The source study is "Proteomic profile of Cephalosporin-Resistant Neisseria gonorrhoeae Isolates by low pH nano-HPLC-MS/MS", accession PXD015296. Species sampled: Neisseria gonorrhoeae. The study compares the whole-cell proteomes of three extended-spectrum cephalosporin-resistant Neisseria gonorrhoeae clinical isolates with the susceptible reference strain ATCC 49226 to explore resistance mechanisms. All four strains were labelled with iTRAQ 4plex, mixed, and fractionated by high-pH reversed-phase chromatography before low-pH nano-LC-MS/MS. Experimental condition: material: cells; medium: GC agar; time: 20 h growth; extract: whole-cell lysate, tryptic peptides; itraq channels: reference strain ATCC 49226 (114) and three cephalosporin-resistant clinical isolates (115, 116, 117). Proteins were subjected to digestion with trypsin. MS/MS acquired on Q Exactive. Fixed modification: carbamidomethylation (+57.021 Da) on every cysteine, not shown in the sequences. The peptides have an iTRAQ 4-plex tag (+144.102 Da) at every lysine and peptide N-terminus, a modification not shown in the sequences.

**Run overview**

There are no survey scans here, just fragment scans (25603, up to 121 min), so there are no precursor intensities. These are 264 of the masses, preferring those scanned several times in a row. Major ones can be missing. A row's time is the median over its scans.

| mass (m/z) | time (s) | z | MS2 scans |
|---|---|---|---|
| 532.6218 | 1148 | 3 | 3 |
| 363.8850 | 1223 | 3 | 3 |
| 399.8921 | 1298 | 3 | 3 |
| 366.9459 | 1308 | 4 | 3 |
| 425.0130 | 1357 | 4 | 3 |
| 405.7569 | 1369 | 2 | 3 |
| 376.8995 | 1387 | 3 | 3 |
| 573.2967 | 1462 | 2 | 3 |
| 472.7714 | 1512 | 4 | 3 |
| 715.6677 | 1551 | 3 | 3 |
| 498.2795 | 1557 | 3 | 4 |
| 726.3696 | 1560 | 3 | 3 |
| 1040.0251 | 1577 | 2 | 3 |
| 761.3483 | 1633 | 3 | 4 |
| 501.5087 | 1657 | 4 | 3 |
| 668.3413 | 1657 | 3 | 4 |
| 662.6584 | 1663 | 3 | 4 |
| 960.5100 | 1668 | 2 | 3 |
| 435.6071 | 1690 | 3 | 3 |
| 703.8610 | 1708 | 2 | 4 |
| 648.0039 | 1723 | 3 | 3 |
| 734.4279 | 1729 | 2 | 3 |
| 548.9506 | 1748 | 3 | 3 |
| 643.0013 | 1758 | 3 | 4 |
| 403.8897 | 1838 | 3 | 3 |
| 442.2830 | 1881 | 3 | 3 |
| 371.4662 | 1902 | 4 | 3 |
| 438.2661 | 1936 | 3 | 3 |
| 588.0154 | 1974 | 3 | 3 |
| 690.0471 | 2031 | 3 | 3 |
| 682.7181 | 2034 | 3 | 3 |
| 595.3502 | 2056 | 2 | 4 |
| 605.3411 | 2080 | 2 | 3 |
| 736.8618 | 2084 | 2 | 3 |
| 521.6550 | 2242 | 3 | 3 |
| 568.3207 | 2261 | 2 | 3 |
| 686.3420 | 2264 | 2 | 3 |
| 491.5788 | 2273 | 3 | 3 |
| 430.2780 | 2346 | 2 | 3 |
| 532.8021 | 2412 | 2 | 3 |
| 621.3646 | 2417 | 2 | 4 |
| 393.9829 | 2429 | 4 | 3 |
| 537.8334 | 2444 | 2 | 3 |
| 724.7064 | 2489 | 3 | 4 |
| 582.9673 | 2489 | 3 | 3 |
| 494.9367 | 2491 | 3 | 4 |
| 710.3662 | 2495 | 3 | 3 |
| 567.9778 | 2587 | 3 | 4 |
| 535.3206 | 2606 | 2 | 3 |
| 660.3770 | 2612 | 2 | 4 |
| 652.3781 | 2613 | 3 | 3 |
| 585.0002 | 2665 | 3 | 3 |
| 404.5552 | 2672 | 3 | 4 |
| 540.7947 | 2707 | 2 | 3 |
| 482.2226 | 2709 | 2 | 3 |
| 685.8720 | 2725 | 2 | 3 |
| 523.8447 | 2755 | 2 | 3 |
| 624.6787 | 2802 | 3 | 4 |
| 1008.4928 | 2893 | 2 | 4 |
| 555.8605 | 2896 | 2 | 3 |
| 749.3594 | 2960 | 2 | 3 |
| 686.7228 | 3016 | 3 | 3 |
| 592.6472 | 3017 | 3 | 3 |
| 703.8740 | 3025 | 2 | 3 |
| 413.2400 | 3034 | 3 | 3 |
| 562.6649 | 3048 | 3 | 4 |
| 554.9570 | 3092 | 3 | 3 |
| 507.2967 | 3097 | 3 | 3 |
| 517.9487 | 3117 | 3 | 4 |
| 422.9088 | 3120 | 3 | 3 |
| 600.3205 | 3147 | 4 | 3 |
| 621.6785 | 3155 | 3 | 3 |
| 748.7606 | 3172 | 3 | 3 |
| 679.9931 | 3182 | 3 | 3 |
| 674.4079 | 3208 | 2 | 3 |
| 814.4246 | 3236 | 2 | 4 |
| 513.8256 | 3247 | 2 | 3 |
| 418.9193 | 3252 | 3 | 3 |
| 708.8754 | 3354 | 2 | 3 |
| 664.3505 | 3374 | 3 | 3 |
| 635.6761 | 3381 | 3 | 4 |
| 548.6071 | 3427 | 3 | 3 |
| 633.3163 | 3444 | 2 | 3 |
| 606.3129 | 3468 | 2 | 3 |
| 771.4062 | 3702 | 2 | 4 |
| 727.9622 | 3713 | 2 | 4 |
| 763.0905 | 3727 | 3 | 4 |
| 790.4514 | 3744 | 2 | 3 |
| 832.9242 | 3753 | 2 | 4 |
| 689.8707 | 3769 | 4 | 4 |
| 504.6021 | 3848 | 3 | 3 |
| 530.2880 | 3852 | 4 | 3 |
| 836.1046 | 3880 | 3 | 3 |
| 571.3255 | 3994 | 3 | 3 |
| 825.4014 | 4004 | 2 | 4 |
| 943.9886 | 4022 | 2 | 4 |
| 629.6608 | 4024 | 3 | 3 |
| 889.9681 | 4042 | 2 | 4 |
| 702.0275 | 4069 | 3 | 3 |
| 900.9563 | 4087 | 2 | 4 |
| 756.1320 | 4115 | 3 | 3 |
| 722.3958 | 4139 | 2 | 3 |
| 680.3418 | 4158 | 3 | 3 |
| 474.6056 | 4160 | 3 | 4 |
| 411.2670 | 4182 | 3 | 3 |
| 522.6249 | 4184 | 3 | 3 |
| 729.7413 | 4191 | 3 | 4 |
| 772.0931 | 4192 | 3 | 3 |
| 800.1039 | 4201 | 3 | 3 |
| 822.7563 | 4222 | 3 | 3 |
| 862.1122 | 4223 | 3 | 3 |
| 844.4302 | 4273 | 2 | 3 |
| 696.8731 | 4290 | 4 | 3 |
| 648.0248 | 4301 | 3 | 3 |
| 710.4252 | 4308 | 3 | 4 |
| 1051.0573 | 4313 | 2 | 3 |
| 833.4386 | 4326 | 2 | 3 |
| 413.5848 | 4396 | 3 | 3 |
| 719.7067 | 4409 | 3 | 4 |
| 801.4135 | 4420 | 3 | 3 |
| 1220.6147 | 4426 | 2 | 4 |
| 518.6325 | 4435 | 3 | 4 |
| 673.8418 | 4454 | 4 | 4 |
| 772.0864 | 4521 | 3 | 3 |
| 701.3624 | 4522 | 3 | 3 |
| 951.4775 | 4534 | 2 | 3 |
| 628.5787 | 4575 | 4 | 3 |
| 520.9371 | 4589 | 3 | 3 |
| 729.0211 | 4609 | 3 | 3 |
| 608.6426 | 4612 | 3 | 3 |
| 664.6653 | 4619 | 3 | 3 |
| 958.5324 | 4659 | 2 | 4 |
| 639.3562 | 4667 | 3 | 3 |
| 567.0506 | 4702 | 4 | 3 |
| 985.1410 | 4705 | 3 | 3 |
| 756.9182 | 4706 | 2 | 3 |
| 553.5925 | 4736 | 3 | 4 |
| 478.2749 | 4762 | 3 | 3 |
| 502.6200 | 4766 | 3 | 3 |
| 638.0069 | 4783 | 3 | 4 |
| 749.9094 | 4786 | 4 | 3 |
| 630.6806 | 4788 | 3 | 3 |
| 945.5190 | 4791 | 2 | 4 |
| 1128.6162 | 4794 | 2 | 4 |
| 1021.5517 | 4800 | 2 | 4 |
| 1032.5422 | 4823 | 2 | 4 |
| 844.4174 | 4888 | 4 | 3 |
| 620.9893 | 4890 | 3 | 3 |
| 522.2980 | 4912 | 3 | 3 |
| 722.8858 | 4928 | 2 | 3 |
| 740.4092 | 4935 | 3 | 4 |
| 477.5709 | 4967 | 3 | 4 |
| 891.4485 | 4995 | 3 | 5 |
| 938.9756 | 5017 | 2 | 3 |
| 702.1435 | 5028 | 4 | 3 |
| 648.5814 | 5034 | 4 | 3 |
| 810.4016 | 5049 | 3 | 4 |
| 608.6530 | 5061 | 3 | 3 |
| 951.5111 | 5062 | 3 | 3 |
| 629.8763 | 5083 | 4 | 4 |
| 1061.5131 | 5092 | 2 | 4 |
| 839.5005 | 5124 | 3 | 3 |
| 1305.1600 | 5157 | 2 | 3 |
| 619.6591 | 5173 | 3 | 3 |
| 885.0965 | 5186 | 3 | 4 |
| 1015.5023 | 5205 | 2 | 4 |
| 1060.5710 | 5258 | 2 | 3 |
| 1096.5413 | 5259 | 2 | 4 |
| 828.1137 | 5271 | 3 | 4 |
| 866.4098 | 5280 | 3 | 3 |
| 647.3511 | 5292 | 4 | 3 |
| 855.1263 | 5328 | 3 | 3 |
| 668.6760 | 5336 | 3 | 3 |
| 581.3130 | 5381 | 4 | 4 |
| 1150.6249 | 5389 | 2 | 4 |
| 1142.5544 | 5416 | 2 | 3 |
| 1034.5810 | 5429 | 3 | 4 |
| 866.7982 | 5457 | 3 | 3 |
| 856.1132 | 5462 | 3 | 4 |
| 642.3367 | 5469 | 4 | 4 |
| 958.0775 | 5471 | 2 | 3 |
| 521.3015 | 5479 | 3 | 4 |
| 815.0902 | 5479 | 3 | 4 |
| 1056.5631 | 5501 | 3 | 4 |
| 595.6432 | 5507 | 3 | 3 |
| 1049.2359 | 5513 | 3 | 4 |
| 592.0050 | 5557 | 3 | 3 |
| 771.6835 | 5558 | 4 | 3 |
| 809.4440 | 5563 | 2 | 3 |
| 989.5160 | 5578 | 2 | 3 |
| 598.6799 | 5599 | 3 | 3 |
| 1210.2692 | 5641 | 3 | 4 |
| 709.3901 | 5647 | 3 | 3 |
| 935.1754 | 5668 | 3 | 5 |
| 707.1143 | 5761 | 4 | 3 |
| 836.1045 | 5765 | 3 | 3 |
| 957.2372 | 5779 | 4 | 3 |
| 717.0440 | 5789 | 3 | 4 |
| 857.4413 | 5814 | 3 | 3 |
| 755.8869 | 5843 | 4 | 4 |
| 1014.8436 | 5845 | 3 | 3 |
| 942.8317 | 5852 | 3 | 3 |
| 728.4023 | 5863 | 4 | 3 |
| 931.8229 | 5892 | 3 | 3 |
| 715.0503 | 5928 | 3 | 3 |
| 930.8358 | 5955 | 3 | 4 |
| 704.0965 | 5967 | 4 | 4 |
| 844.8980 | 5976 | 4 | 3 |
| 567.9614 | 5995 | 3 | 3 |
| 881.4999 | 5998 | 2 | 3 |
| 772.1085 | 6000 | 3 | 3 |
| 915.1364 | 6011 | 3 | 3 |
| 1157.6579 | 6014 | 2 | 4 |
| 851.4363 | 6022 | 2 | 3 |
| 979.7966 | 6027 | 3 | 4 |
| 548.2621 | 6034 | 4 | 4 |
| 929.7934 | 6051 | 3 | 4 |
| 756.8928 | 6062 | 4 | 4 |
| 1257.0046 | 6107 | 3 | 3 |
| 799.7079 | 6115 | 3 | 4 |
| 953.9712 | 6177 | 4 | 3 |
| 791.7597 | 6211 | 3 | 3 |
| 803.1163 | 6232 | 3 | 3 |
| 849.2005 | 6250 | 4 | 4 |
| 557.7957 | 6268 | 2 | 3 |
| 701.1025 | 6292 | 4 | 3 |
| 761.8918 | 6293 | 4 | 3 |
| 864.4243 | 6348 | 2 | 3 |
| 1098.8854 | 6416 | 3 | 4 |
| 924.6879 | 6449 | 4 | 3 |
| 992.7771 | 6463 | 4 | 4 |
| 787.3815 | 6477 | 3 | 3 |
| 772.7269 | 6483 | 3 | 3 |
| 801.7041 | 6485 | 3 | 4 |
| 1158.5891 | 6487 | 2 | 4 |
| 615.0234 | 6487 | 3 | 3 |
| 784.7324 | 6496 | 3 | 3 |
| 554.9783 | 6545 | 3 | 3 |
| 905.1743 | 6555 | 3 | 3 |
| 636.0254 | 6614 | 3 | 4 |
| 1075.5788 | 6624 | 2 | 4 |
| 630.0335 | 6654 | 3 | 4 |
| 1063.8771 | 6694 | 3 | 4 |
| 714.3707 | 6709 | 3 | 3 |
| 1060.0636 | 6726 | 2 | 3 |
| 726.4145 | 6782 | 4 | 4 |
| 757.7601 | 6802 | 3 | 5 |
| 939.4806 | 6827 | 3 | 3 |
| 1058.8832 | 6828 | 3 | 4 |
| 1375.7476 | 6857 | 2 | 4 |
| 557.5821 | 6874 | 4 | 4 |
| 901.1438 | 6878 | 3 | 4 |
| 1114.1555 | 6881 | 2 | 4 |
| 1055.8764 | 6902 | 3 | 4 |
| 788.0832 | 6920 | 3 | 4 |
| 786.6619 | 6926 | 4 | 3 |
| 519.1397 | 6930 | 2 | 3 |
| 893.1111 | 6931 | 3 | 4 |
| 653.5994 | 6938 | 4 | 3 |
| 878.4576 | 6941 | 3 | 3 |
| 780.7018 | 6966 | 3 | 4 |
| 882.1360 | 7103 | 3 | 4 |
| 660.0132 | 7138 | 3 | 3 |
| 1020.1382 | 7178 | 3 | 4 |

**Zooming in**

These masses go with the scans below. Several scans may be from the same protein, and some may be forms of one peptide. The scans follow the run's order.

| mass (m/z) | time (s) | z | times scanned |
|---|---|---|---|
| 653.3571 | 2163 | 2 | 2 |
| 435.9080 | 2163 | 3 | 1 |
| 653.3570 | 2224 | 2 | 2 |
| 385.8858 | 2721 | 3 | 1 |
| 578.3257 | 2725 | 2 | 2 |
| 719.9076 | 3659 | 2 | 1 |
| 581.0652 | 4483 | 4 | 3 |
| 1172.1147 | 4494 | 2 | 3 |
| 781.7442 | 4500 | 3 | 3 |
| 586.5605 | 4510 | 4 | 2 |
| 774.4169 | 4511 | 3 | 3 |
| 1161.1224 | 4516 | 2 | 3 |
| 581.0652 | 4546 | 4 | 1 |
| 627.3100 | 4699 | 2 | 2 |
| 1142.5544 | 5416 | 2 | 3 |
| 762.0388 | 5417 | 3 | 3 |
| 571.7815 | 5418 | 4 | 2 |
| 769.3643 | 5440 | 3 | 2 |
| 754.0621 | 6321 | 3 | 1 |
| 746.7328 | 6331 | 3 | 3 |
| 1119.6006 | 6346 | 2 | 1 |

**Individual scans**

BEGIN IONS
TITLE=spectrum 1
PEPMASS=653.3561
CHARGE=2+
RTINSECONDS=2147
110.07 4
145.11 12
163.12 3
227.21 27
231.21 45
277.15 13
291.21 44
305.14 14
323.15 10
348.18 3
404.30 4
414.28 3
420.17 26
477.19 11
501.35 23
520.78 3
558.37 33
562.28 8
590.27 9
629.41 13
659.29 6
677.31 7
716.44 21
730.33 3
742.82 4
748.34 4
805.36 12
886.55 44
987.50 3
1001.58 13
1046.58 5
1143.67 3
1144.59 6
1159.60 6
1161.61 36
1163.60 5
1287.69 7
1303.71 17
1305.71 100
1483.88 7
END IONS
Labelled peaks: y(1) at 291.21; y(2) at 404.30; y(3) at 501.35; y(4) at 558.37; y(5) at 629.41; y(6) at 716.44; y(8) at 886.55; y(9) at 1001.58; b(1) at 305.14; b(2) at 420.17; b(3) at 477.19; b(4) at 590.27; b(5) at 677.31; b(6) at 748.34; b(7) at 805.36; b(5)-H2O at 659.29; b(6)-H2O at 730.33; a(1) at 277.15; a(4) at 562.28; prec at 1305.71; tag ion at 145.11
Top hit: CN(deam)GISAGPIK (near certain, 99%)

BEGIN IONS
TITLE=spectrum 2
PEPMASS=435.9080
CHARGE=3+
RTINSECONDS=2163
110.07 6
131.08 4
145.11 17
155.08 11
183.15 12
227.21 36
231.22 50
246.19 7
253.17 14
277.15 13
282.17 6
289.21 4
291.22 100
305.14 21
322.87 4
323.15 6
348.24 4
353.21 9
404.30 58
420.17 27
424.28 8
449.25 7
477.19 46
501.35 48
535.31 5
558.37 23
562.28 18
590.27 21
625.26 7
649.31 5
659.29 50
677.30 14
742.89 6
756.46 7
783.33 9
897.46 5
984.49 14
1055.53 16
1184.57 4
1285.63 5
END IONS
The same neutral mass as scan 1, at another charge and at about the same time. Shared peaks include that scan's b(2), b(3), b(4), b(5), y(1), y(2), y(3) and y(4).
Labelled peaks: y(1) at 291.22; y(2) at 404.30; y(3) at 501.35; y(4) at 558.37; b(1) at 305.14; b(2) at 420.17; b(3) at 477.19; b(4) at 590.27; b(5) at 677.30; b(5)-H2O at 659.29; a(1) at 277.15; a(4) at 562.28; a(5) at 649.31; int(GP) at 155.08; tag ion at 145.11
Top hit: CN(deam)GISAGPIK (near certain, 99%)

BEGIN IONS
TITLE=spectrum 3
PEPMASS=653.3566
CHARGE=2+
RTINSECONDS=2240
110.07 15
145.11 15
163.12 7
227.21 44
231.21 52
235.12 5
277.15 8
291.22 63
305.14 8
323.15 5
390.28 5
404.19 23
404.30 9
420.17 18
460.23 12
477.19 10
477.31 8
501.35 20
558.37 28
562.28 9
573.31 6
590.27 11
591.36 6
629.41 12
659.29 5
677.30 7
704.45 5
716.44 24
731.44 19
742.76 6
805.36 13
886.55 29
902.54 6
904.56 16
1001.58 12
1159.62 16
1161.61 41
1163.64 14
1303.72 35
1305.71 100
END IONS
The same precursor as scan 1, but 2 min later. The peaks in common include that scan's y(1), y(2), y(3), y(4), y(5), y(6), y(8) and y(9).
Labelled peaks: y(1) at 291.22; y(2) at 404.30; y(3) at 501.35; y(4) at 558.37; y(5) at 629.41; y(6) at 716.44; y(8) at 886.55; y(9) at 1001.58; b(1) at 305.14; b(2) at 420.17; b(3) at 477.19; b(4) at 590.27; b(5) at 677.30; b(7) at 805.36; b(5)-H2O at 659.29; a(1) at 277.15; a(4) at 562.28; prec at 1305.71; tag ion at 145.11
Top hit: CN(deam)GISAGPIK (near certain, 99%)

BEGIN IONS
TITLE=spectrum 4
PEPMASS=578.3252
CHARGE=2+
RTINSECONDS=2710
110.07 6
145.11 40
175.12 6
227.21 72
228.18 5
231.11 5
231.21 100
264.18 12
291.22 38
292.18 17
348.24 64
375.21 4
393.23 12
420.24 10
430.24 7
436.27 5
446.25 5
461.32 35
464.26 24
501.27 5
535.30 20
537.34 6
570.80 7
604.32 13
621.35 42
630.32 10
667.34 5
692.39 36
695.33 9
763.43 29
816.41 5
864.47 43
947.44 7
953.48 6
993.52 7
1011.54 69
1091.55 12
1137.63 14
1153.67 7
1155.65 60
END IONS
Labelled peaks: y(1) at 291.22; y(2) at 348.24; y(3) at 461.32; y(4) at 621.35; y(5) at 692.39; y(6) at 763.43; y(7) at 864.47; b(1) at 292.18; b(2) at 393.23; b(3) at 464.26; b(4) at 535.30; b(5) at 695.33; y(4)-NH3 at 604.32; b(2)-H2O at 375.21; b(3)-H2O at 446.25; a(1) at 264.18; a(3) at 436.27; a(5) at 667.34; prec at 1155.65; tag ion at 145.11
Top hit: FTAACLGK (near certain, 99%)

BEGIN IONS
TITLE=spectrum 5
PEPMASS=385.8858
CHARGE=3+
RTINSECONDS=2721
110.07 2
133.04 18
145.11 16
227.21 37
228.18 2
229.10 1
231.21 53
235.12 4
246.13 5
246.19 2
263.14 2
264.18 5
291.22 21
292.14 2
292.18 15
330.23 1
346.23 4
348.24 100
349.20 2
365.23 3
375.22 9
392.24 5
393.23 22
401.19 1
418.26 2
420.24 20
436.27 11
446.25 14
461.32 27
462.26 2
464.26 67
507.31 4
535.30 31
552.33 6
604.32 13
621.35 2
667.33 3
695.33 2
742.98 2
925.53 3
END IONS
Same neutral mass as scan 4, in a different charge state and at about the same time. The peaks in common include that scan's b(2), b(3), b(4), b(5), y(1), y(2), y(3) and y(4).
Labelled peaks: y(1) at 291.22; y(2) at 348.24; y(3) at 461.32; y(4) at 621.35; b(1) at 292.18; b(2) at 393.23; b(3) at 464.26; b(4) at 535.30; b(5) at 695.33; y(2)-H2O at 330.23; y(4)-NH3 at 604.32; b(2)-H2O at 375.22; b(3)-H2O at 446.25; a(1) at 264.18; a(2) at 365.23; a(3) at 436.27; a(4) at 507.31; a(5) at 667.33; imm(C(cam)) at 133.04; tag ion at 145.11
Top hit: FTAACLGK (near certain, 99%)

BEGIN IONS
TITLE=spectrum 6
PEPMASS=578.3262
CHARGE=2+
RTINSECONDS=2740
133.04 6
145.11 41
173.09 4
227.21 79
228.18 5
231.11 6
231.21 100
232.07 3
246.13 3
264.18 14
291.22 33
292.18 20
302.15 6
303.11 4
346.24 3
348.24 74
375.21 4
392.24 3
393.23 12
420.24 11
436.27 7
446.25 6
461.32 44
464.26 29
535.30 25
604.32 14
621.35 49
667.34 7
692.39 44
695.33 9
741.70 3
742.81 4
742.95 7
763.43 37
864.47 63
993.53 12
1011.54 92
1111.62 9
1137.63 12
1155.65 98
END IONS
Same precursor as scan 4. Recurring here: that scan's b(5), y(1), y(2), y(3), y(4), y(5), y(6) and y(7).
Labelled peaks: y(1) at 291.22; y(2) at 348.24; y(3) at 461.32; y(4) at 621.35; y(5) at 692.39; y(6) at 763.43; y(7) at 864.47; b(1) at 292.18; b(2) at 393.23; b(3) at 464.26; b(4) at 535.30; b(5) at 695.33; y(4)-NH3 at 604.32; b(2)-H2O at 375.21; b(3)-H2O at 446.25; a(1) at 264.18; a(3) at 436.27; a(5) at 667.34; prec at 1155.65; int(TA) at 173.09; int(AC) at 232.07; int(AAC) at 303.11; imm(C(cam)) at 133.04; tag ion at 145.11
Top hit: FTAACLGK (near certain, 99%)

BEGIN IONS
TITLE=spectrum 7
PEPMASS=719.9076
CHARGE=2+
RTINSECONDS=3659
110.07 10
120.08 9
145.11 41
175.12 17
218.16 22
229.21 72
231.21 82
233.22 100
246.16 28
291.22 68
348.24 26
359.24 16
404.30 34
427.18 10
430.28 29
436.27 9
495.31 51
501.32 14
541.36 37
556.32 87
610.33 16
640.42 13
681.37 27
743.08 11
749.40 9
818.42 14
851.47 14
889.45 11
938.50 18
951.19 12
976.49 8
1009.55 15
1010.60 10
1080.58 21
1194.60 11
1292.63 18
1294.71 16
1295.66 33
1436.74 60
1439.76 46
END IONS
Labelled peaks: y(1) at 291.22; y(2) at 348.24; y(3) at 495.31; y(4) at 610.33; y(5) at 681.37; y(7) at 851.47; y(8) at 938.50; y(9) at 1009.55; y(10) at 1080.58; b(1) at 246.16; b(2) at 359.24; b(3) at 430.28; b(4) at 501.32; a(1) at 218.16; imm(F) at 120.08; tag ion at 145.11
Top hit: TLAASGIADFGK (near certain, 99%)

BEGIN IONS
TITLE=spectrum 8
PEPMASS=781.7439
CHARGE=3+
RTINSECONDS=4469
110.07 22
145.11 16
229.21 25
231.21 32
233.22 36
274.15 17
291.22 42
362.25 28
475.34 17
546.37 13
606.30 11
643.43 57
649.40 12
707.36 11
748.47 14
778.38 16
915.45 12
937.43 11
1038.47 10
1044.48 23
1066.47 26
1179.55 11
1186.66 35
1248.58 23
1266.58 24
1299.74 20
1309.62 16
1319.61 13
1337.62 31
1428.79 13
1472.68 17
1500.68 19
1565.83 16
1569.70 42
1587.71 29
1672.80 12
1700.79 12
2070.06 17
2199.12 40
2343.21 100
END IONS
Labelled peaks: y(1) at 291.22; y(2) at 362.25; y(3) at 475.34; y(4) at 546.37; y(5) at 643.43; y(12) at 1428.79; y(13) at 1565.83; y(18) at 2070.06; b(1) at 274.15; b(4) at 606.30; b(5) at 707.36; b(6) at 778.38; b(7) at 915.45; b(8) at 1066.47; b(9) at 1179.55; b(10) at 1266.58; b(11) at 1337.62; b(12) at 1500.68; b(13) at 1587.71; b(14) at 1700.79; b(10)-H2O at 1248.58; b(11)-H2O at 1319.61; b(13)-H2O at 1569.70; a(8) at 1038.47; a(11) at 1309.62; a(12) at 1472.68; a(14) at 1672.80; prec at 2343.21; imm(H) at 110.07; tag ion at 145.11
Top hit: EAFNTAHEISAYSLPALAK with a sodium ion in place of a proton (+21.982 Da) (unlocalised) (very likely, 90%)

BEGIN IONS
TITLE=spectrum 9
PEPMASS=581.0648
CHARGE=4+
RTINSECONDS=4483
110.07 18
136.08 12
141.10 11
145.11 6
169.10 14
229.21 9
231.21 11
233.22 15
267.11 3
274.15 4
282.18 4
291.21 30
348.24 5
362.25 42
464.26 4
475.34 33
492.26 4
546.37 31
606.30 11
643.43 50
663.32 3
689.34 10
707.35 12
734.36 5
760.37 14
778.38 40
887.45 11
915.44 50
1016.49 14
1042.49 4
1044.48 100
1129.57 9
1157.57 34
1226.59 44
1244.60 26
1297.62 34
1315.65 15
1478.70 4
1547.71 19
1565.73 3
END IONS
Relative to scan 8, this peptide measures about 21.98 Da lighter. Shared peaks include scan 8's b(5), b(6), b(7), y(1), y(2), y(3), y(4) and y(5). Moved by the same mass: that scan's b(8) to 1044.48, b(9) to 1157.57, b(10) to 1244.60, b(12) to 1478.70, b(13) to 1565.73.
Labelled peaks: y(1) at 291.21; y(2) at 362.25; y(3) at 475.34; y(4) at 546.37; y(5) at 643.43; b(1) at 274.15; b(3) at 492.26; b(4) at 606.30; b(5) at 707.35; b(6) at 778.38; b(7) at 915.44; b(8) at 1044.48; b(9) at 1157.57; b(10) at 1244.60; b(12) at 1478.70; b(13) at 1565.73; b(5)-H2O at 689.34; b(6)-H2O at 760.37; b(10)-H2O at 1226.59; b(11)-H2O at 1297.62; b(13)-H2O at 1547.71; a(3) at 464.26; a(7) at 887.45; a(8) at 1016.49; a(9) at 1129.57; int(PA-CO) at 141.10; int(PA) at 169.10; int(HE) at 267.11; int(LPA) at 282.18; imm(H) at 110.07; imm(Y) at 136.08; tag ion at 145.11
Top hit: EAFNTAHEISAYSLPALAK (near certain, 99%)

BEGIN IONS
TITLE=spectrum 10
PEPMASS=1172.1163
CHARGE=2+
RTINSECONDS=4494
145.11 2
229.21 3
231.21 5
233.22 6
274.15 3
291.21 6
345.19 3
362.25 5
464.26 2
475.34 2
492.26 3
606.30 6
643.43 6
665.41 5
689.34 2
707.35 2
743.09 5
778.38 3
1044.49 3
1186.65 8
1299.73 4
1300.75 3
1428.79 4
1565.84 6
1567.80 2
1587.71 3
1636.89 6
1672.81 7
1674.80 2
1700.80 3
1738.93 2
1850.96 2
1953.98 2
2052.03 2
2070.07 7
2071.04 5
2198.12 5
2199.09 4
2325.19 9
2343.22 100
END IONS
The same neutral mass and time as scan 8, whose b(13), b(14), y(2), y(3), y(5), y(12), y(13) and y(18) recur. So it is probably the same peptide, though this scan can't settle it alone.
Labelled peaks: no assignments
Top hit: not identified

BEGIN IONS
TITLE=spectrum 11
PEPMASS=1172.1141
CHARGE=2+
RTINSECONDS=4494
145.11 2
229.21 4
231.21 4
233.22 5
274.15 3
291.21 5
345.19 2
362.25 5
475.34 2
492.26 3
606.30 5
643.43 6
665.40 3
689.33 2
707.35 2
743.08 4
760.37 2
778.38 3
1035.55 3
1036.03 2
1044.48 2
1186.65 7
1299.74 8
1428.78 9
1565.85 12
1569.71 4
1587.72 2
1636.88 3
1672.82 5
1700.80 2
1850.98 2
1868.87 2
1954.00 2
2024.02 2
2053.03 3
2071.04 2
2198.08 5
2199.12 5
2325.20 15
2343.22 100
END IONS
The same neutral mass and time as scan 8, whose b(6), b(13), b(14), y(2), y(3), y(5), y(12) and y(13) recur. So it is probably the same peptide, though this scan can't settle it alone.
Labelled peaks: no assignments
Top hit: none found

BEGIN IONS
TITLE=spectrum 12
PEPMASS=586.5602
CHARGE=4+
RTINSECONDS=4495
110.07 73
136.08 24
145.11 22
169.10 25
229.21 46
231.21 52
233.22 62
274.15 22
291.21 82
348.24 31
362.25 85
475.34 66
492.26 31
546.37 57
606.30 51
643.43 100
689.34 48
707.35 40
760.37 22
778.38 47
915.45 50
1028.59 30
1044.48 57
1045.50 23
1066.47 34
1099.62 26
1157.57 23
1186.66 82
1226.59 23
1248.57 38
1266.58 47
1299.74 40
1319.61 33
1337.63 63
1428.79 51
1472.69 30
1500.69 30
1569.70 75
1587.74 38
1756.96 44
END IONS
Same neutral mass and time as scan 8, whose b(11), b(12), b(13), y(2), y(3), y(4), y(5) and y(12) recur. So this is probably the same peptide, although on its own this scan gives no match.
Labelled peaks: no assignments
Top hit: no confident match

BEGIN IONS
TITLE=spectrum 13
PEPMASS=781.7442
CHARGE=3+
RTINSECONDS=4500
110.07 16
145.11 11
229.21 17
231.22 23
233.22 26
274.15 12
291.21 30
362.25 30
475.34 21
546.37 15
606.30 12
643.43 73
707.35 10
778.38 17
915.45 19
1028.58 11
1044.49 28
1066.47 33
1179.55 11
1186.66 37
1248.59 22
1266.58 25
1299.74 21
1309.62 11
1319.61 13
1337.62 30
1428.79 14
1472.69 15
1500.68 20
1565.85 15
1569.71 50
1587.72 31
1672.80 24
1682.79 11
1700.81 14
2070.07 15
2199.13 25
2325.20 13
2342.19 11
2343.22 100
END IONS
The same precursor as scan 8. The peaks in common include scan 8's y(1), y(2), y(3), y(4), y(5), y(12), y(13) and y(18).
Labelled peaks: y(1) at 291.21; y(2) at 362.25; y(3) at 475.34; y(4) at 546.37; y(5) at 643.43; y(12) at 1428.79; y(13) at 1565.85; y(18) at 2070.07; b(1) at 274.15; b(4) at 606.30; b(5) at 707.35; b(6) at 778.38; b(7) at 915.45; b(8) at 1066.47; b(9) at 1179.55; b(10) at 1266.58; b(11) at 1337.62; b(12) at 1500.68; b(13) at 1587.72; b(14) at 1700.81; b(10)-H2O at 1248.59; b(11)-H2O at 1319.61; b(13)-H2O at 1569.71; b(14)-H2O at 1682.79; a(11) at 1309.62; a(12) at 1472.69; a(14) at 1672.80; prec at 2343.22; imm(H) at 110.07; tag ion at 145.11
Top hit: EAFNTAHEISAYSLPALAK and a sodium ion in place of a proton (+21.982 Da), position not fixed by the fragments (very likely, 90%)

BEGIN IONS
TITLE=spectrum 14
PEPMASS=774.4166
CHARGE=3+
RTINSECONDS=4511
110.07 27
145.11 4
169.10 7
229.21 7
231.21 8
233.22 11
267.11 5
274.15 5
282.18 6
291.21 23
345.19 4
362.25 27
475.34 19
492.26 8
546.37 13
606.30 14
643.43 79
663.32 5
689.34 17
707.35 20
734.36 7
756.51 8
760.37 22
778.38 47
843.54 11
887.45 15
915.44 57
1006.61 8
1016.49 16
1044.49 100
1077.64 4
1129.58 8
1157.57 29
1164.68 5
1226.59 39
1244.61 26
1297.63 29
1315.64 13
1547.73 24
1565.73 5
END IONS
The same neutral mass as scan 9, in a different charge state and at about the same time. Recurring here: scan 9's b(9), b(10), b(13), y(1), y(2), y(3), y(4) and y(5).
Labelled peaks: y(1) at 291.21; y(2) at 362.25; y(3) at 475.34; y(4) at 546.37; y(5) at 643.43; y(6) at 756.51; y(7) at 843.54; y(8) at 1006.61; y(9) at 1077.64; y(10) at 1164.68; b(1) at 274.15; b(2) at 345.19; b(3) at 492.26; b(4) at 606.30; b(5) at 707.35; b(6) at 778.38; b(7) at 915.44; b(8) at 1044.49; b(9) at 1157.57; b(10) at 1244.61; b(11) at 1315.64; b(13) at 1565.73; b(5)-H2O at 689.34; b(6)-H2O at 760.37; b(10)-H2O at 1226.59; b(11)-H2O at 1297.63; b(13)-H2O at 1547.73; a(7) at 887.45; a(8) at 1016.49; a(9) at 1129.58; int(PA) at 169.10; int(HE) at 267.11; int(LPA) at 282.18; imm(H) at 110.07; tag ion at 145.11
Top hit: EAFNTAHEISAYSLPALAK (near certain, 99%)

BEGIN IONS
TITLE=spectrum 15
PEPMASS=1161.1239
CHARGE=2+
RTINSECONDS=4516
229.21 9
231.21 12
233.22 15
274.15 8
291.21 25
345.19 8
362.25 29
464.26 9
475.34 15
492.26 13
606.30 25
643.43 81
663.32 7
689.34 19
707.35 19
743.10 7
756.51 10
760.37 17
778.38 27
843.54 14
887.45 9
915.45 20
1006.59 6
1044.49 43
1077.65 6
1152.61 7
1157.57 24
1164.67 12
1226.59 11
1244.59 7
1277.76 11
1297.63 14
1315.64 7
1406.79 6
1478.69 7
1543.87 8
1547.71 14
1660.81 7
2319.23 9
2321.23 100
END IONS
The same neutral mass as scan 9, at another charge. The peaks in common include that scan's b(8), b(9), b(10), b(12), y(1), y(2), y(3) and y(5).
Labelled peaks: y(1) at 291.21; y(2) at 362.25; y(3) at 475.34; y(5) at 643.43; y(6) at 756.51; y(7) at 843.54; y(9) at 1077.65; y(10) at 1164.67; y(11) at 1277.76; y(12) at 1406.79; y(13) at 1543.87; b(1) at 274.15; b(2) at 345.19; b(3) at 492.26; b(4) at 606.30; b(5) at 707.35; b(6) at 778.38; b(7) at 915.45; b(8) at 1044.49; b(9) at 1157.57; b(10) at 1244.59; b(11) at 1315.64; b(12) at 1478.69; b(5)-H2O at 689.34; b(6)-H2O at 760.37; b(10)-H2O at 1226.59; b(11)-H2O at 1297.63; b(13)-H2O at 1547.71; b(14)-H2O at 1660.81; a(3) at 464.26; a(7) at 887.45; prec-NH3++ at 1152.61; prec at 2321.23
Top hit: EAFNTAHEISAYSLPALAK (near certain, 99%)

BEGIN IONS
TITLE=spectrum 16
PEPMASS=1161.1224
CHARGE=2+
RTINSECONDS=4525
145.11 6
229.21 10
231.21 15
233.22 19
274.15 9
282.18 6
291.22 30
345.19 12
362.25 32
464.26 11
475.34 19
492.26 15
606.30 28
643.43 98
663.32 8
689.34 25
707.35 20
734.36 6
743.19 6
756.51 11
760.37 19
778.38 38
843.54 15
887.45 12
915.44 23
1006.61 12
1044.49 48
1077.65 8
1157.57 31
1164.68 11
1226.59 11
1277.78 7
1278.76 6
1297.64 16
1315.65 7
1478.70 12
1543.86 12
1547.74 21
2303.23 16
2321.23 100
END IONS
Same neutral mass as scan 9, in a different charge state. The peaks in common include that scan's b(7), b(8), b(9), b(12), y(1), y(2), y(3) and y(5).
Labelled peaks: y(1) at 291.22; y(2) at 362.25; y(3) at 475.34; y(5) at 643.43; y(6) at 756.51; y(7) at 843.54; y(8) at 1006.61; y(9) at 1077.65; y(10) at 1164.68; y(13) at 1543.86; b(1) at 274.15; b(2) at 345.19; b(3) at 492.26; b(4) at 606.30; b(5) at 707.35; b(6) at 778.38; b(7) at 915.44; b(8) at 1044.49; b(9) at 1157.57; b(11) at 1315.65; b(12) at 1478.70; b(5)-H2O at 689.34; b(6)-H2O at 760.37; b(10)-H2O at 1226.59; b(11)-H2O at 1297.64; b(13)-H2O at 1547.74; a(3) at 464.26; a(7) at 887.45; prec at 2321.23; int(LPA) at 282.18; tag ion at 145.11
Top hit: EAFNTAHEISAYSLPALAK (near certain, 99%)

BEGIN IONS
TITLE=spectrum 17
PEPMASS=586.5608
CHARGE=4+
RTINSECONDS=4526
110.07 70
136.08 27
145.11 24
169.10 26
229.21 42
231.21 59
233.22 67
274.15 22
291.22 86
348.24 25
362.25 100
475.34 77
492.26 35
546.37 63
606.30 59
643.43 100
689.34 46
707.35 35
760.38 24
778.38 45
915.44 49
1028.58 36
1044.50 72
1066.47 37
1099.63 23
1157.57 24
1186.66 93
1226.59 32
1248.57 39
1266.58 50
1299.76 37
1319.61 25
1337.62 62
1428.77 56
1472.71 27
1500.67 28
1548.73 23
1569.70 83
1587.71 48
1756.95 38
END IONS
The same neutral mass and time as scan 13, whose b(11), b(12), b(13), y(2), y(3), y(4), y(5) and y(12) are here too. So this is probably the same peptide, although on its own this scan gives no match.
Labelled peaks: no assignments
Top hit: no confident match

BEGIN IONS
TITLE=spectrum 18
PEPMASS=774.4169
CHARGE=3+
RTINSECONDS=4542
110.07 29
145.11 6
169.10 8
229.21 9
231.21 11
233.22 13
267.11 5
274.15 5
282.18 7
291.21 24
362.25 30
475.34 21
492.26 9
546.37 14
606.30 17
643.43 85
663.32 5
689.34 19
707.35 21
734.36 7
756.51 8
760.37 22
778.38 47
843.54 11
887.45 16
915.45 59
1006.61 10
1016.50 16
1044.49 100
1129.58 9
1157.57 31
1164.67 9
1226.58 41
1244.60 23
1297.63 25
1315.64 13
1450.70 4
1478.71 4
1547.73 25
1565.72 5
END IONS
Same precursor as scan 14. The peaks in common include scan 14's y(2), y(3), y(4), y(5), y(6), y(7), y(8) and y(10).
Labelled peaks: y(1) at 291.21; y(2) at 362.25; y(3) at 475.34; y(4) at 546.37; y(5) at 643.43; y(6) at 756.51; y(7) at 843.54; y(8) at 1006.61; y(10) at 1164.67; b(1) at 274.15; b(3) at 492.26; b(4) at 606.30; b(5) at 707.35; b(6) at 778.38; b(7) at 915.45; b(8) at 1044.49; b(9) at 1157.57; b(10) at 1244.60; b(11) at 1315.64; b(12) at 1478.71; b(5)-H2O at 689.34; b(6)-H2O at 760.37; b(10)-H2O at 1226.58; b(11)-H2O at 1297.63; b(13)-H2O at 1547.73; a(7) at 887.45; a(8) at 1016.50; a(9) at 1129.58; a(12) at 1450.70; int(PA) at 169.10; int(HE) at 267.11; int(LPA) at 282.18; imm(H) at 110.07; tag ion at 145.11
Top hit: EAFNTAHEISAYSLPALAK (near certain, 99%)

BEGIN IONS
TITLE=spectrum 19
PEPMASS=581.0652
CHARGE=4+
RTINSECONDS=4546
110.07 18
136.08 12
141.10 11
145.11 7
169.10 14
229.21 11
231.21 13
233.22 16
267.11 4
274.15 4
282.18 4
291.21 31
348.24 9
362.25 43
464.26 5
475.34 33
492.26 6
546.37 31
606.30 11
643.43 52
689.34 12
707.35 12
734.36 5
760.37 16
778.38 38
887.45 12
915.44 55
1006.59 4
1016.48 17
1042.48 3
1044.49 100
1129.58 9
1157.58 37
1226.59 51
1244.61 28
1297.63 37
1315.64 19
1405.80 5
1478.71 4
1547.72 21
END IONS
The same neutral mass as scan 16, at another charge and at about the same time. The peaks in common include that scan's b(8), b(9), b(11), b(12), y(1), y(2), y(3) and y(5).
Labelled peaks: y(1) at 291.21; y(2) at 362.25; y(3) at 475.34; y(4) at 546.37; y(5) at 643.43; b(1) at 274.15; b(3) at 492.26; b(4) at 606.30; b(5) at 707.35; b(6) at 778.38; b(7) at 915.44; b(8) at 1044.49; b(9) at 1157.58; b(10) at 1244.61; b(11) at 1315.64; b(12) at 1478.71; b(5)-H2O at 689.34; b(6)-H2O at 760.37; b(10)-H2O at 1226.59; b(11)-H2O at 1297.63; b(13)-H2O at 1547.72; a(3) at 464.26; a(7) at 887.45; a(9) at 1129.58; int(PA-CO) at 141.10; int(PA) at 169.10; int(HE) at 267.11; int(LPA) at 282.18; imm(H) at 110.07; imm(Y) at 136.08; tag ion at 145.11
Top hit: EAFNTAHEISAYSLPALAK (near certain, 99%)

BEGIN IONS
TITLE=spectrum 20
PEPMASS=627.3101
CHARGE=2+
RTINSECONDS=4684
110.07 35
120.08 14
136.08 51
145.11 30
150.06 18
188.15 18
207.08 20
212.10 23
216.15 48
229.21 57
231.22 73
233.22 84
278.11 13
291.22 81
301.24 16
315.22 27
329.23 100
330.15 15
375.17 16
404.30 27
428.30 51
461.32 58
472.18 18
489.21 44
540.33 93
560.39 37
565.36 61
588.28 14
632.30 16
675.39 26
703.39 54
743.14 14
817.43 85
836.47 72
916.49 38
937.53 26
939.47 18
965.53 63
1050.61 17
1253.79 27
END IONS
Labelled peaks: y(1) at 150.06; y(2) at 207.08; b(1) at 216.15; b(2) at 329.23; b(4) at 540.33; b(5) at 703.39; b(6) at 817.43; a(1) at 188.15; a(2) at 301.24; a(5) at 675.39; int(PNY) at 375.17; int(PNYN) at 489.21; int(PNYNV) at 588.28; imm(Y) at 136.08; tag ion at 145.11
Top hit: AIPNYNVMGM (near certain, 99%)

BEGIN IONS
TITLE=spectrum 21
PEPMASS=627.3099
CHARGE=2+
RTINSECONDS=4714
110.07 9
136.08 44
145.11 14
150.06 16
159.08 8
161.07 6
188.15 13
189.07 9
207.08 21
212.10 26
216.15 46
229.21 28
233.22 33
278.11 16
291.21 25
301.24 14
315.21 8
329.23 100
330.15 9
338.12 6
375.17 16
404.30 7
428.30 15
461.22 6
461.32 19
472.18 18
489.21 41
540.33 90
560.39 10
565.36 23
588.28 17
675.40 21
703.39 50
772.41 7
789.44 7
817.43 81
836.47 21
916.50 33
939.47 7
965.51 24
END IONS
Same precursor as scan 20. The peaks in common include scan 20's b(1), b(2), b(4), b(5), b(6), y(1) and y(2).
Labelled peaks: y(1) at 150.06; y(2) at 207.08; y(3) at 338.12; b(1) at 216.15; b(2) at 329.23; b(4) at 540.33; b(5) at 703.39; b(6) at 817.43; b(7) at 916.50; y(2)-H2O at 189.07; a(1) at 188.15; a(2) at 301.24; a(5) at 675.40; a(6) at 789.44; int(PN) at 212.10; int(NY) at 278.11; int(PNY) at 375.17; int(PNYN) at 489.21; int(PNYNV) at 588.28; imm(Y) at 136.08; tag ion at 145.11
Top hit: AIPNYNVMGM (near certain, 99%)

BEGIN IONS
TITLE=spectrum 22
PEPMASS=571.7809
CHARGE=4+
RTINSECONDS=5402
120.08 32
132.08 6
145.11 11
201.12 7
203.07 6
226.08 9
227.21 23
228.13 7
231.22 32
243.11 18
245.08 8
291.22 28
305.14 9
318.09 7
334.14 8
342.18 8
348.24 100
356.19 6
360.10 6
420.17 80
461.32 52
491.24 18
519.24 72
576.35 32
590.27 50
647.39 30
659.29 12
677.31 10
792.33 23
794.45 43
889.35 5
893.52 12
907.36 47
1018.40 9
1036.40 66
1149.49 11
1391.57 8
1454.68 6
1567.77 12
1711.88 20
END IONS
Labelled peaks: y(1) at 291.22; y(2) at 348.24; y(3) at 461.32; y(4) at 576.35; y(5) at 647.39; y(6) at 794.45; y(7) at 893.52; b(1) at 305.14; b(2) at 420.17; b(3) at 519.24; b(4) at 590.27; b(5) at 677.31; b(6) at 792.33; b(7) at 907.36; b(8) at 1036.40; b(9) at 1149.49; b(5)-H2O at 659.29; b(7)-H2O at 889.35; b(8)-H2O at 1018.40; a(3) at 491.24; int(SD) at 203.07; int(IN) at 228.13; int(NQ) at 243.11; int(DE) at 245.08; int(SDD) at 318.09; int(FAD) at 334.14; int(NQV) at 342.18; int(INQ) at 356.19; int(DDE) at 360.10; imm(F) at 120.08; tag ion at 145.11
Top hit: CDVASDDEINQVFADLGK (near certain, 99%)

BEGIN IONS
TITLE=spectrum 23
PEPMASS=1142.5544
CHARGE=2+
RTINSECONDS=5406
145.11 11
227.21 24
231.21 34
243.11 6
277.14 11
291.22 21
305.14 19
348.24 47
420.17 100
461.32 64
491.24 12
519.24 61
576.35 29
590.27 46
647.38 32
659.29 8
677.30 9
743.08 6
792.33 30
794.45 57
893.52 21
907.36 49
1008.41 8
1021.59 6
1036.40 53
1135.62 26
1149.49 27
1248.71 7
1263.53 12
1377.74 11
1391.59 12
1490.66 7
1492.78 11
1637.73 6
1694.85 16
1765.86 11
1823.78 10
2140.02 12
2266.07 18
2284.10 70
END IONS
The same neutral mass as scan 22, at another charge and at about the same time. Recurring here: scan 22's b(9), y(1), y(2), y(3), y(4), y(5), y(6) and y(7).
Labelled peaks: y(1) at 291.22; y(2) at 348.24; y(3) at 461.32; y(4) at 576.35; y(5) at 647.38; y(6) at 794.45; y(7) at 893.52; y(8) at 1021.59; y(9) at 1135.62; y(10) at 1248.71; y(12) at 1492.78; y(14) at 1694.85; y(15) at 1765.86; b(1) at 305.14; b(2) at 420.17; b(3) at 519.24; b(4) at 590.27; b(5) at 677.30; b(6) at 792.33; b(7) at 907.36; b(8) at 1036.40; b(9) at 1149.49; b(10) at 1263.53; b(11) at 1391.59; b(12) at 1490.66; b(13) at 1637.73; b(15) at 1823.78; b(5)-H2O at 659.29; a(1) at 277.14; a(3) at 491.24; a(8) at 1008.41; prec at 2284.10; int(NQ) at 243.11; tag ion at 145.11
Top hit: CDVASDDEINQVFADLGK (near certain, 99%)

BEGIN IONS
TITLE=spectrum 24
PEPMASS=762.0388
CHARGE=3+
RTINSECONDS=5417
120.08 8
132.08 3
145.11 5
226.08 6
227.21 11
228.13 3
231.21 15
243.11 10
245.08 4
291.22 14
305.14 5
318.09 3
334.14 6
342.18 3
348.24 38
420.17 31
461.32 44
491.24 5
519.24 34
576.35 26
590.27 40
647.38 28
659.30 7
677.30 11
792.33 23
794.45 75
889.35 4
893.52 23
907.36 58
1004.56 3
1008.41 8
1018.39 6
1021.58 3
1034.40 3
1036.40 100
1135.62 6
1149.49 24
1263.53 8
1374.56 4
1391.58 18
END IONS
The same neutral mass as scan 22, at another charge and at about the same time. Recurring here: that scan's b(9), y(1), y(2), y(3), y(4), y(5), y(6) and y(7).
Labelled peaks: y(1) at 291.22; y(2) at 348.24; y(3) at 461.32; y(4) at 576.35; y(5) at 647.38; y(6) at 794.45; y(7) at 893.52; y(8) at 1021.58; y(9) at 1135.62; b(1) at 305.14; b(2) at 420.17; b(3) at 519.24; b(4) at 590.27; b(5) at 677.30; b(6) at 792.33; b(7) at 907.36; b(8) at 1036.40; b(9) at 1149.49; b(10) at 1263.53; b(11) at 1391.58; b(5)-H2O at 659.30; b(7)-H2O at 889.35; b(8)-H2O at 1018.39; b(11)-NH3 at 1374.56; a(3) at 491.24; a(8) at 1008.41; int(IN) at 228.13; int(NQ) at 243.11; int(DE) at 245.08; int(SDD) at 318.09; int(FAD) at 334.14; int(NQV) at 342.18; imm(F) at 120.08; tag ion at 145.11
Top hit: CDVASDDEINQVFADLGK (near certain, 99%)

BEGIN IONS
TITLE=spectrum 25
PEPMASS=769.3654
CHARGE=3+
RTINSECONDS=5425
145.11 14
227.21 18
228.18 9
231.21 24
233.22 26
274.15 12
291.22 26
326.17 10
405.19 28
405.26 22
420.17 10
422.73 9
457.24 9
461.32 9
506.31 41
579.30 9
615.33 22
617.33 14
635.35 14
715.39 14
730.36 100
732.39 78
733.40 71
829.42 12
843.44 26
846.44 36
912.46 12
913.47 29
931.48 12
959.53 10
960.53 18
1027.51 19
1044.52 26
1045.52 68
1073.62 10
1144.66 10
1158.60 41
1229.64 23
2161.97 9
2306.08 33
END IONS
Labelled peaks: no assignments
Top hit: unassigned

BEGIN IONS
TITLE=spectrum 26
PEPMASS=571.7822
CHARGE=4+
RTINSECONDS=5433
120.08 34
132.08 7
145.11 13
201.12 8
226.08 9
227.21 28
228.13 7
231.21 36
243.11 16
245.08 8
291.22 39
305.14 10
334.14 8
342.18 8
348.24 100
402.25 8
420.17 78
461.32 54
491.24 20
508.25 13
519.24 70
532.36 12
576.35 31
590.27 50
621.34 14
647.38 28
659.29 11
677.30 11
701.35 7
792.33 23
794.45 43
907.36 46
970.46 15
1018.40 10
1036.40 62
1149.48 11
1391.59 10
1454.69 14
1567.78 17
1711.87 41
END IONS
Same neutral mass as scan 24, at another charge and at about the same time. Recurring here: scan 24's b(9), b(11), y(1), y(2), y(3), y(4), y(5) and y(6).
Labelled peaks: y(1) at 291.22; y(2) at 348.24; y(3) at 461.32; y(4) at 576.35; y(5) at 647.38; y(6) at 794.45; b(1) at 305.14; b(2) at 420.17; b(3) at 519.24; b(4) at 590.27; b(5) at 677.30; b(6) at 792.33; b(7) at 907.36; b(8) at 1036.40; b(9) at 1149.48; b(11) at 1391.59; b(5)-H2O at 659.29; b(8)-H2O at 1018.40; a(3) at 491.24; int(IN) at 228.13; int(NQ) at 243.11; int(DE) at 245.08; int(FAD) at 334.14; int(NQV) at 342.18; imm(F) at 120.08; tag ion at 145.11
Top hit: CDVASDDEINQVFADLGK (near certain, 99%)
Probably co-isolated: ESFIFSDVLLQK [z=3] - b(3) at 508.25; y(3) at 532.36; b(4) at 621.34; b(7) at 970.46

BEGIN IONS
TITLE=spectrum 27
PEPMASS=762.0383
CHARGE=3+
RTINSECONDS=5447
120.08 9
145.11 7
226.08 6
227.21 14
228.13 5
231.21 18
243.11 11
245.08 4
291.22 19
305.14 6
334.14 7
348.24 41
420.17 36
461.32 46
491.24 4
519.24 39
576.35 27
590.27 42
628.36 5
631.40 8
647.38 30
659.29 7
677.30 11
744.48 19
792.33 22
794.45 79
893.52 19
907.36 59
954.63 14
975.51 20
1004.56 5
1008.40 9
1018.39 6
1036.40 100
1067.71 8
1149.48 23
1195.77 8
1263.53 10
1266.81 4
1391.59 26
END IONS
Same neutral mass as scan 23, at another charge. Recurring here: scan 23's b(11), y(1), y(2), y(3), y(4), y(5), y(6) and y(7).
Labelled peaks: y(1) at 291.22; y(2) at 348.24; y(3) at 461.32; y(4) at 576.35; y(5) at 647.38; y(6) at 794.45; y(7) at 893.52; b(1) at 305.14; b(2) at 420.17; b(3) at 519.24; b(4) at 590.27; b(5) at 677.30; b(6) at 792.33; b(7) at 907.36; b(8) at 1036.40; b(9) at 1149.48; b(10) at 1263.53; b(11) at 1391.59; y(8)-NH3 at 1004.56; b(5)-H2O at 659.29; b(8)-H2O at 1018.39; a(3) at 491.24; a(8) at 1008.40; int(IN) at 228.13; int(NQ) at 243.11; int(DE) at 245.08; int(FAD) at 334.14; imm(F) at 120.08; tag ion at 145.11
Top hit: CDVASDDEINQVFADLGK (near certain, 99%)

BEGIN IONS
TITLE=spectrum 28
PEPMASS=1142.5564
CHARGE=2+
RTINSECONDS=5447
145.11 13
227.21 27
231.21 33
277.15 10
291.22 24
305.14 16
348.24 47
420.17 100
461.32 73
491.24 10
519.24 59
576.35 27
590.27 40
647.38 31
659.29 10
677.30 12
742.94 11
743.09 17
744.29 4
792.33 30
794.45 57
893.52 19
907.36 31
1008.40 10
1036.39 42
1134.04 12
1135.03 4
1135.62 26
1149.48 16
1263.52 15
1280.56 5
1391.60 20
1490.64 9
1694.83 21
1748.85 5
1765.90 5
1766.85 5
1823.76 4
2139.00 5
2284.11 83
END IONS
Same neutral mass as scan 26, in a different charge state and at about the same time. The peaks in common include that scan's b(9), b(11), y(1), y(2), y(3), y(4), y(5) and y(6).
Labelled peaks: y(1) at 291.22; y(2) at 348.24; y(3) at 461.32; y(4) at 576.35; y(5) at 647.38; y(6) at 794.45; y(7) at 893.52; y(9) at 1135.62; y(14) at 1694.83; b(1) at 305.14; b(2) at 420.17; b(3) at 519.24; b(4) at 590.27; b(5) at 677.30; b(6) at 792.33; b(7) at 907.36; b(8) at 1036.39; b(9) at 1149.48; b(10) at 1263.52; b(11) at 1391.60; b(12) at 1490.64; y(15)-NH3 at 1748.85; b(5)-H2O at 659.29; a(1) at 277.15; a(3) at 491.24; a(8) at 1008.40; prec-NH3++ at 1134.04; tag ion at 145.11
Top hit: CDVASDDEINQVFADLGK (near certain, 99%)

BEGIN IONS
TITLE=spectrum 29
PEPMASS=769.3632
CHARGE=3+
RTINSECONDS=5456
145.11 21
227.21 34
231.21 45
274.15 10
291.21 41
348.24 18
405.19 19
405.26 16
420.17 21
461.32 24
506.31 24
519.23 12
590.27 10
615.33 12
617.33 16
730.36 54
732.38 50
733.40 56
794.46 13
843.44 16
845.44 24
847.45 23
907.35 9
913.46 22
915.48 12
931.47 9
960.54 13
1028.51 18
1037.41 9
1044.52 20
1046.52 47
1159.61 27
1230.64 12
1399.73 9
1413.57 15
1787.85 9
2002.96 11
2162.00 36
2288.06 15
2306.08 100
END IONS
Labelled peaks: no assignments
Top hit: no peptide assigned

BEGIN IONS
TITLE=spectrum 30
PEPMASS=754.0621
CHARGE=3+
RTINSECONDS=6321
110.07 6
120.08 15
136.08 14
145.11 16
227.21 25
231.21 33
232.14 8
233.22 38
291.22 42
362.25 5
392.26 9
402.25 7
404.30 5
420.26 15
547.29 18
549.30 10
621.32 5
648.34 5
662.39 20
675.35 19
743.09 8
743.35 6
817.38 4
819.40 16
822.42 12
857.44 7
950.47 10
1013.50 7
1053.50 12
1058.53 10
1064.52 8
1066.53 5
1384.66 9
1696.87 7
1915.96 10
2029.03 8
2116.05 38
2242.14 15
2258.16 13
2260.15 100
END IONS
Labelled peaks: no assignments
Top hit: unassigned

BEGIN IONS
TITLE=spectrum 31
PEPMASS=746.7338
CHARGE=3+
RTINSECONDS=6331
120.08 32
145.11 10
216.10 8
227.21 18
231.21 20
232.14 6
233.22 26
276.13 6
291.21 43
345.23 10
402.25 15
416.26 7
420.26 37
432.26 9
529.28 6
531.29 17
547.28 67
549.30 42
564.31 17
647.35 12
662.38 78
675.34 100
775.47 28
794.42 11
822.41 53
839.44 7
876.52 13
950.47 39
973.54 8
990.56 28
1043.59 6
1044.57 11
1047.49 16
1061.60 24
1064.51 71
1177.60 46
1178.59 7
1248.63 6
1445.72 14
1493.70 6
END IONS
Labelled peaks: y(1) at 291.21; y(2) at 420.26; y(3) at 549.30; y(4) at 662.38; y(5) at 775.47; y(6) at 876.52; y(7) at 990.56; y(8) at 1061.60; b(1) at 232.14; b(2) at 345.23; b(3) at 432.26; b(4) at 547.28; b(5) at 675.34; b(6) at 822.41; b(7) at 950.47; b(8) at 1064.51; b(9) at 1177.60; b(10) at 1248.63; y(2)-H2O at 402.25; y(3)-H2O at 531.29; y(7)-NH3 at 973.54; y(8)-H2O at 1043.59; y(8)-NH3 at 1044.57; b(4)-H2O at 529.28; b(8)-NH3 at 1047.49; b(12)-H2O at 1445.72; a(5) at 647.35; a(6) at 794.42; int(NT) at 216.10; int(QF) at 276.13; imm(F) at 120.08; tag ion at 145.11
Top hit: SLSDQFQNLANTILEEK (near certain, 99%)

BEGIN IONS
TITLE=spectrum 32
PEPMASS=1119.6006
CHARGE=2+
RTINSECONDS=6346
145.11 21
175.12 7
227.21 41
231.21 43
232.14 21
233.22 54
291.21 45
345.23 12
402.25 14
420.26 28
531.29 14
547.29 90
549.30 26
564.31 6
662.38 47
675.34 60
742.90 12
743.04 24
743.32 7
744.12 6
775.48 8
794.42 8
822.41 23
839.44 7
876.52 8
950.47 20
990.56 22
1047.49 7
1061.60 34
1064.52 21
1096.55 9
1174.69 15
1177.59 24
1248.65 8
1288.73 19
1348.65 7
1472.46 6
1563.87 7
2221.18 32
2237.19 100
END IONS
Same neutral mass as scan 31, at another charge and at about the same time. Recurring here: that scan's y(1), y(2), y(3), y(4), y(5), y(6), y(7) and y(8).
Labelled peaks: y(1) at 291.21; y(2) at 420.26; y(3) at 549.30; y(4) at 662.38; y(5) at 775.48; y(6) at 876.52; y(7) at 990.56; y(8) at 1061.60; y(8)++ at 531.29; y(9) at 1174.69; y(10) at 1288.73; y(12) at 1563.87; b(1) at 232.14; b(2) at 345.23; b(4) at 547.29; b(5) at 675.34; b(6) at 822.41; b(7) at 950.47; b(8) at 1064.52; b(9) at 1177.59; b(10) at 1248.65; y(2)-H2O at 402.25; b(8)-NH3 at 1047.49; a(6) at 794.42; tag ion at 145.11
Top hit: SLSDQFQNLANTILEEK (near certain, 99%)

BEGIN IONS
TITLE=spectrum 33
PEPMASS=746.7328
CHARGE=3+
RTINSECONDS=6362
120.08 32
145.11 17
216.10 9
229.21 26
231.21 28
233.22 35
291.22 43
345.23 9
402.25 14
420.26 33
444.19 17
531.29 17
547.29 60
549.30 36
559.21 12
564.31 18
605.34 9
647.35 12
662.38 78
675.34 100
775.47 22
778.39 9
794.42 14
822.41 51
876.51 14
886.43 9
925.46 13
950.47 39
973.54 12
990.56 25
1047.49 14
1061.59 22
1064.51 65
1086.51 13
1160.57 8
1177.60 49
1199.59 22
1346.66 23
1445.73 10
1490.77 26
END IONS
Same precursor as scan 31. Recurring here: that scan's y(1), y(2), y(3), y(4), y(5), y(6), y(7) and y(8).
Labelled peaks: y(1) at 291.22; y(2) at 420.26; y(3) at 549.30; y(4) at 662.38; y(5) at 775.47; y(6) at 876.51; y(7) at 990.56; y(8) at 1061.59; b(2) at 345.23; b(4) at 547.29; b(5) at 675.34; b(6) at 822.41; b(7) at 950.47; b(8) at 1064.51; b(9) at 1177.60; y(2)-H2O at 402.25; y(3)-H2O at 531.29; y(7)-NH3 at 973.54; b(8)-NH3 at 1047.49; b(9)-NH3 at 1160.57; a(5) at 647.35; a(6) at 794.42; int(NT) at 216.10; imm(F) at 120.08; tag ion at 145.11
Top hit: SLSDQFQNLANTILEEK (near certain, 99%)

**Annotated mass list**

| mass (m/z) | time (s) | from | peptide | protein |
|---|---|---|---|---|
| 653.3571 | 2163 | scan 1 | CN(deam)GISAGPIK | fabI |
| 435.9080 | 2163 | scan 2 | CN(deam)GISAGPIK | fabI |
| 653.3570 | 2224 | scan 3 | CN(deam)GISAGPIK | fabI |
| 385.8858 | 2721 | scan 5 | FTAACLGK | fabI |
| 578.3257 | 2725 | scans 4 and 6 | FTAACLGK | fabI |
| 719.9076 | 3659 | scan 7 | TLAASGIADFGK | fabI |
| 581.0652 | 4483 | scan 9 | EAFNTAHEISAYSLPALAK | fabI |
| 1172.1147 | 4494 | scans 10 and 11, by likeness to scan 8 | EAFNTAHEISAYSLPALAK with a sodium ion in place of a proton (+21.982 Da); the site is not settled | fabI |
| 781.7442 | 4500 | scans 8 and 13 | EAFNTAHEISAYSLPALAK plus a sodium ion in place of a proton (+21.982 Da), site not determined | fabI |
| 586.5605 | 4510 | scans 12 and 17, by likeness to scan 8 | EAFNTAHEISAYSLPALAK and a sodium ion in place of a proton (+21.982 Da), position not fixed by the fragments | fabI |
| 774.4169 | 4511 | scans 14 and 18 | EAFNTAHEISAYSLPALAK | fabI |
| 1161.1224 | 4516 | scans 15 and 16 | EAFNTAHEISAYSLPALAK | fabI |
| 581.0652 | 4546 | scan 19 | EAFNTAHEISAYSLPALAK | fabI |
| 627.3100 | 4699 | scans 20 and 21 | AIPNYNVMGM | fabI |
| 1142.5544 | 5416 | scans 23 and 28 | CDVASDDEINQVFADLGK | fabI |
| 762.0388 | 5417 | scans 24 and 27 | CDVASDDEINQVFADLGK | fabI |
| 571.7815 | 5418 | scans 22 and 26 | CDVASDDEINQVFADLGK | fabI |
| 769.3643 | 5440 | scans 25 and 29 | no label | - |
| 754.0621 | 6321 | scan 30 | no label | - |
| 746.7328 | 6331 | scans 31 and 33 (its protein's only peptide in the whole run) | SLSDQFQNLANTILEEK | rmuC (rests on one peptide) |
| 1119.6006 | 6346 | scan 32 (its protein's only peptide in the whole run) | SLSDQFQNLANTILEEK | rmuC (rests on one peptide) |

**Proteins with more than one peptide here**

- Scans 1, 2, 3, 4, 5, 6, 7, 8, 9, 13, 14, 15, 16, 18, 19, 20, 21, 22, 23, 24, 26, 27 and 28: 6 peptides of Enoyl-[acyl-carrier-protein] reductase [NADH] (fabI, A0A1D3INF0). These scans cover residues 63-80, 111-129, 153-162, 173-180 and 185-206 of its 261 residues.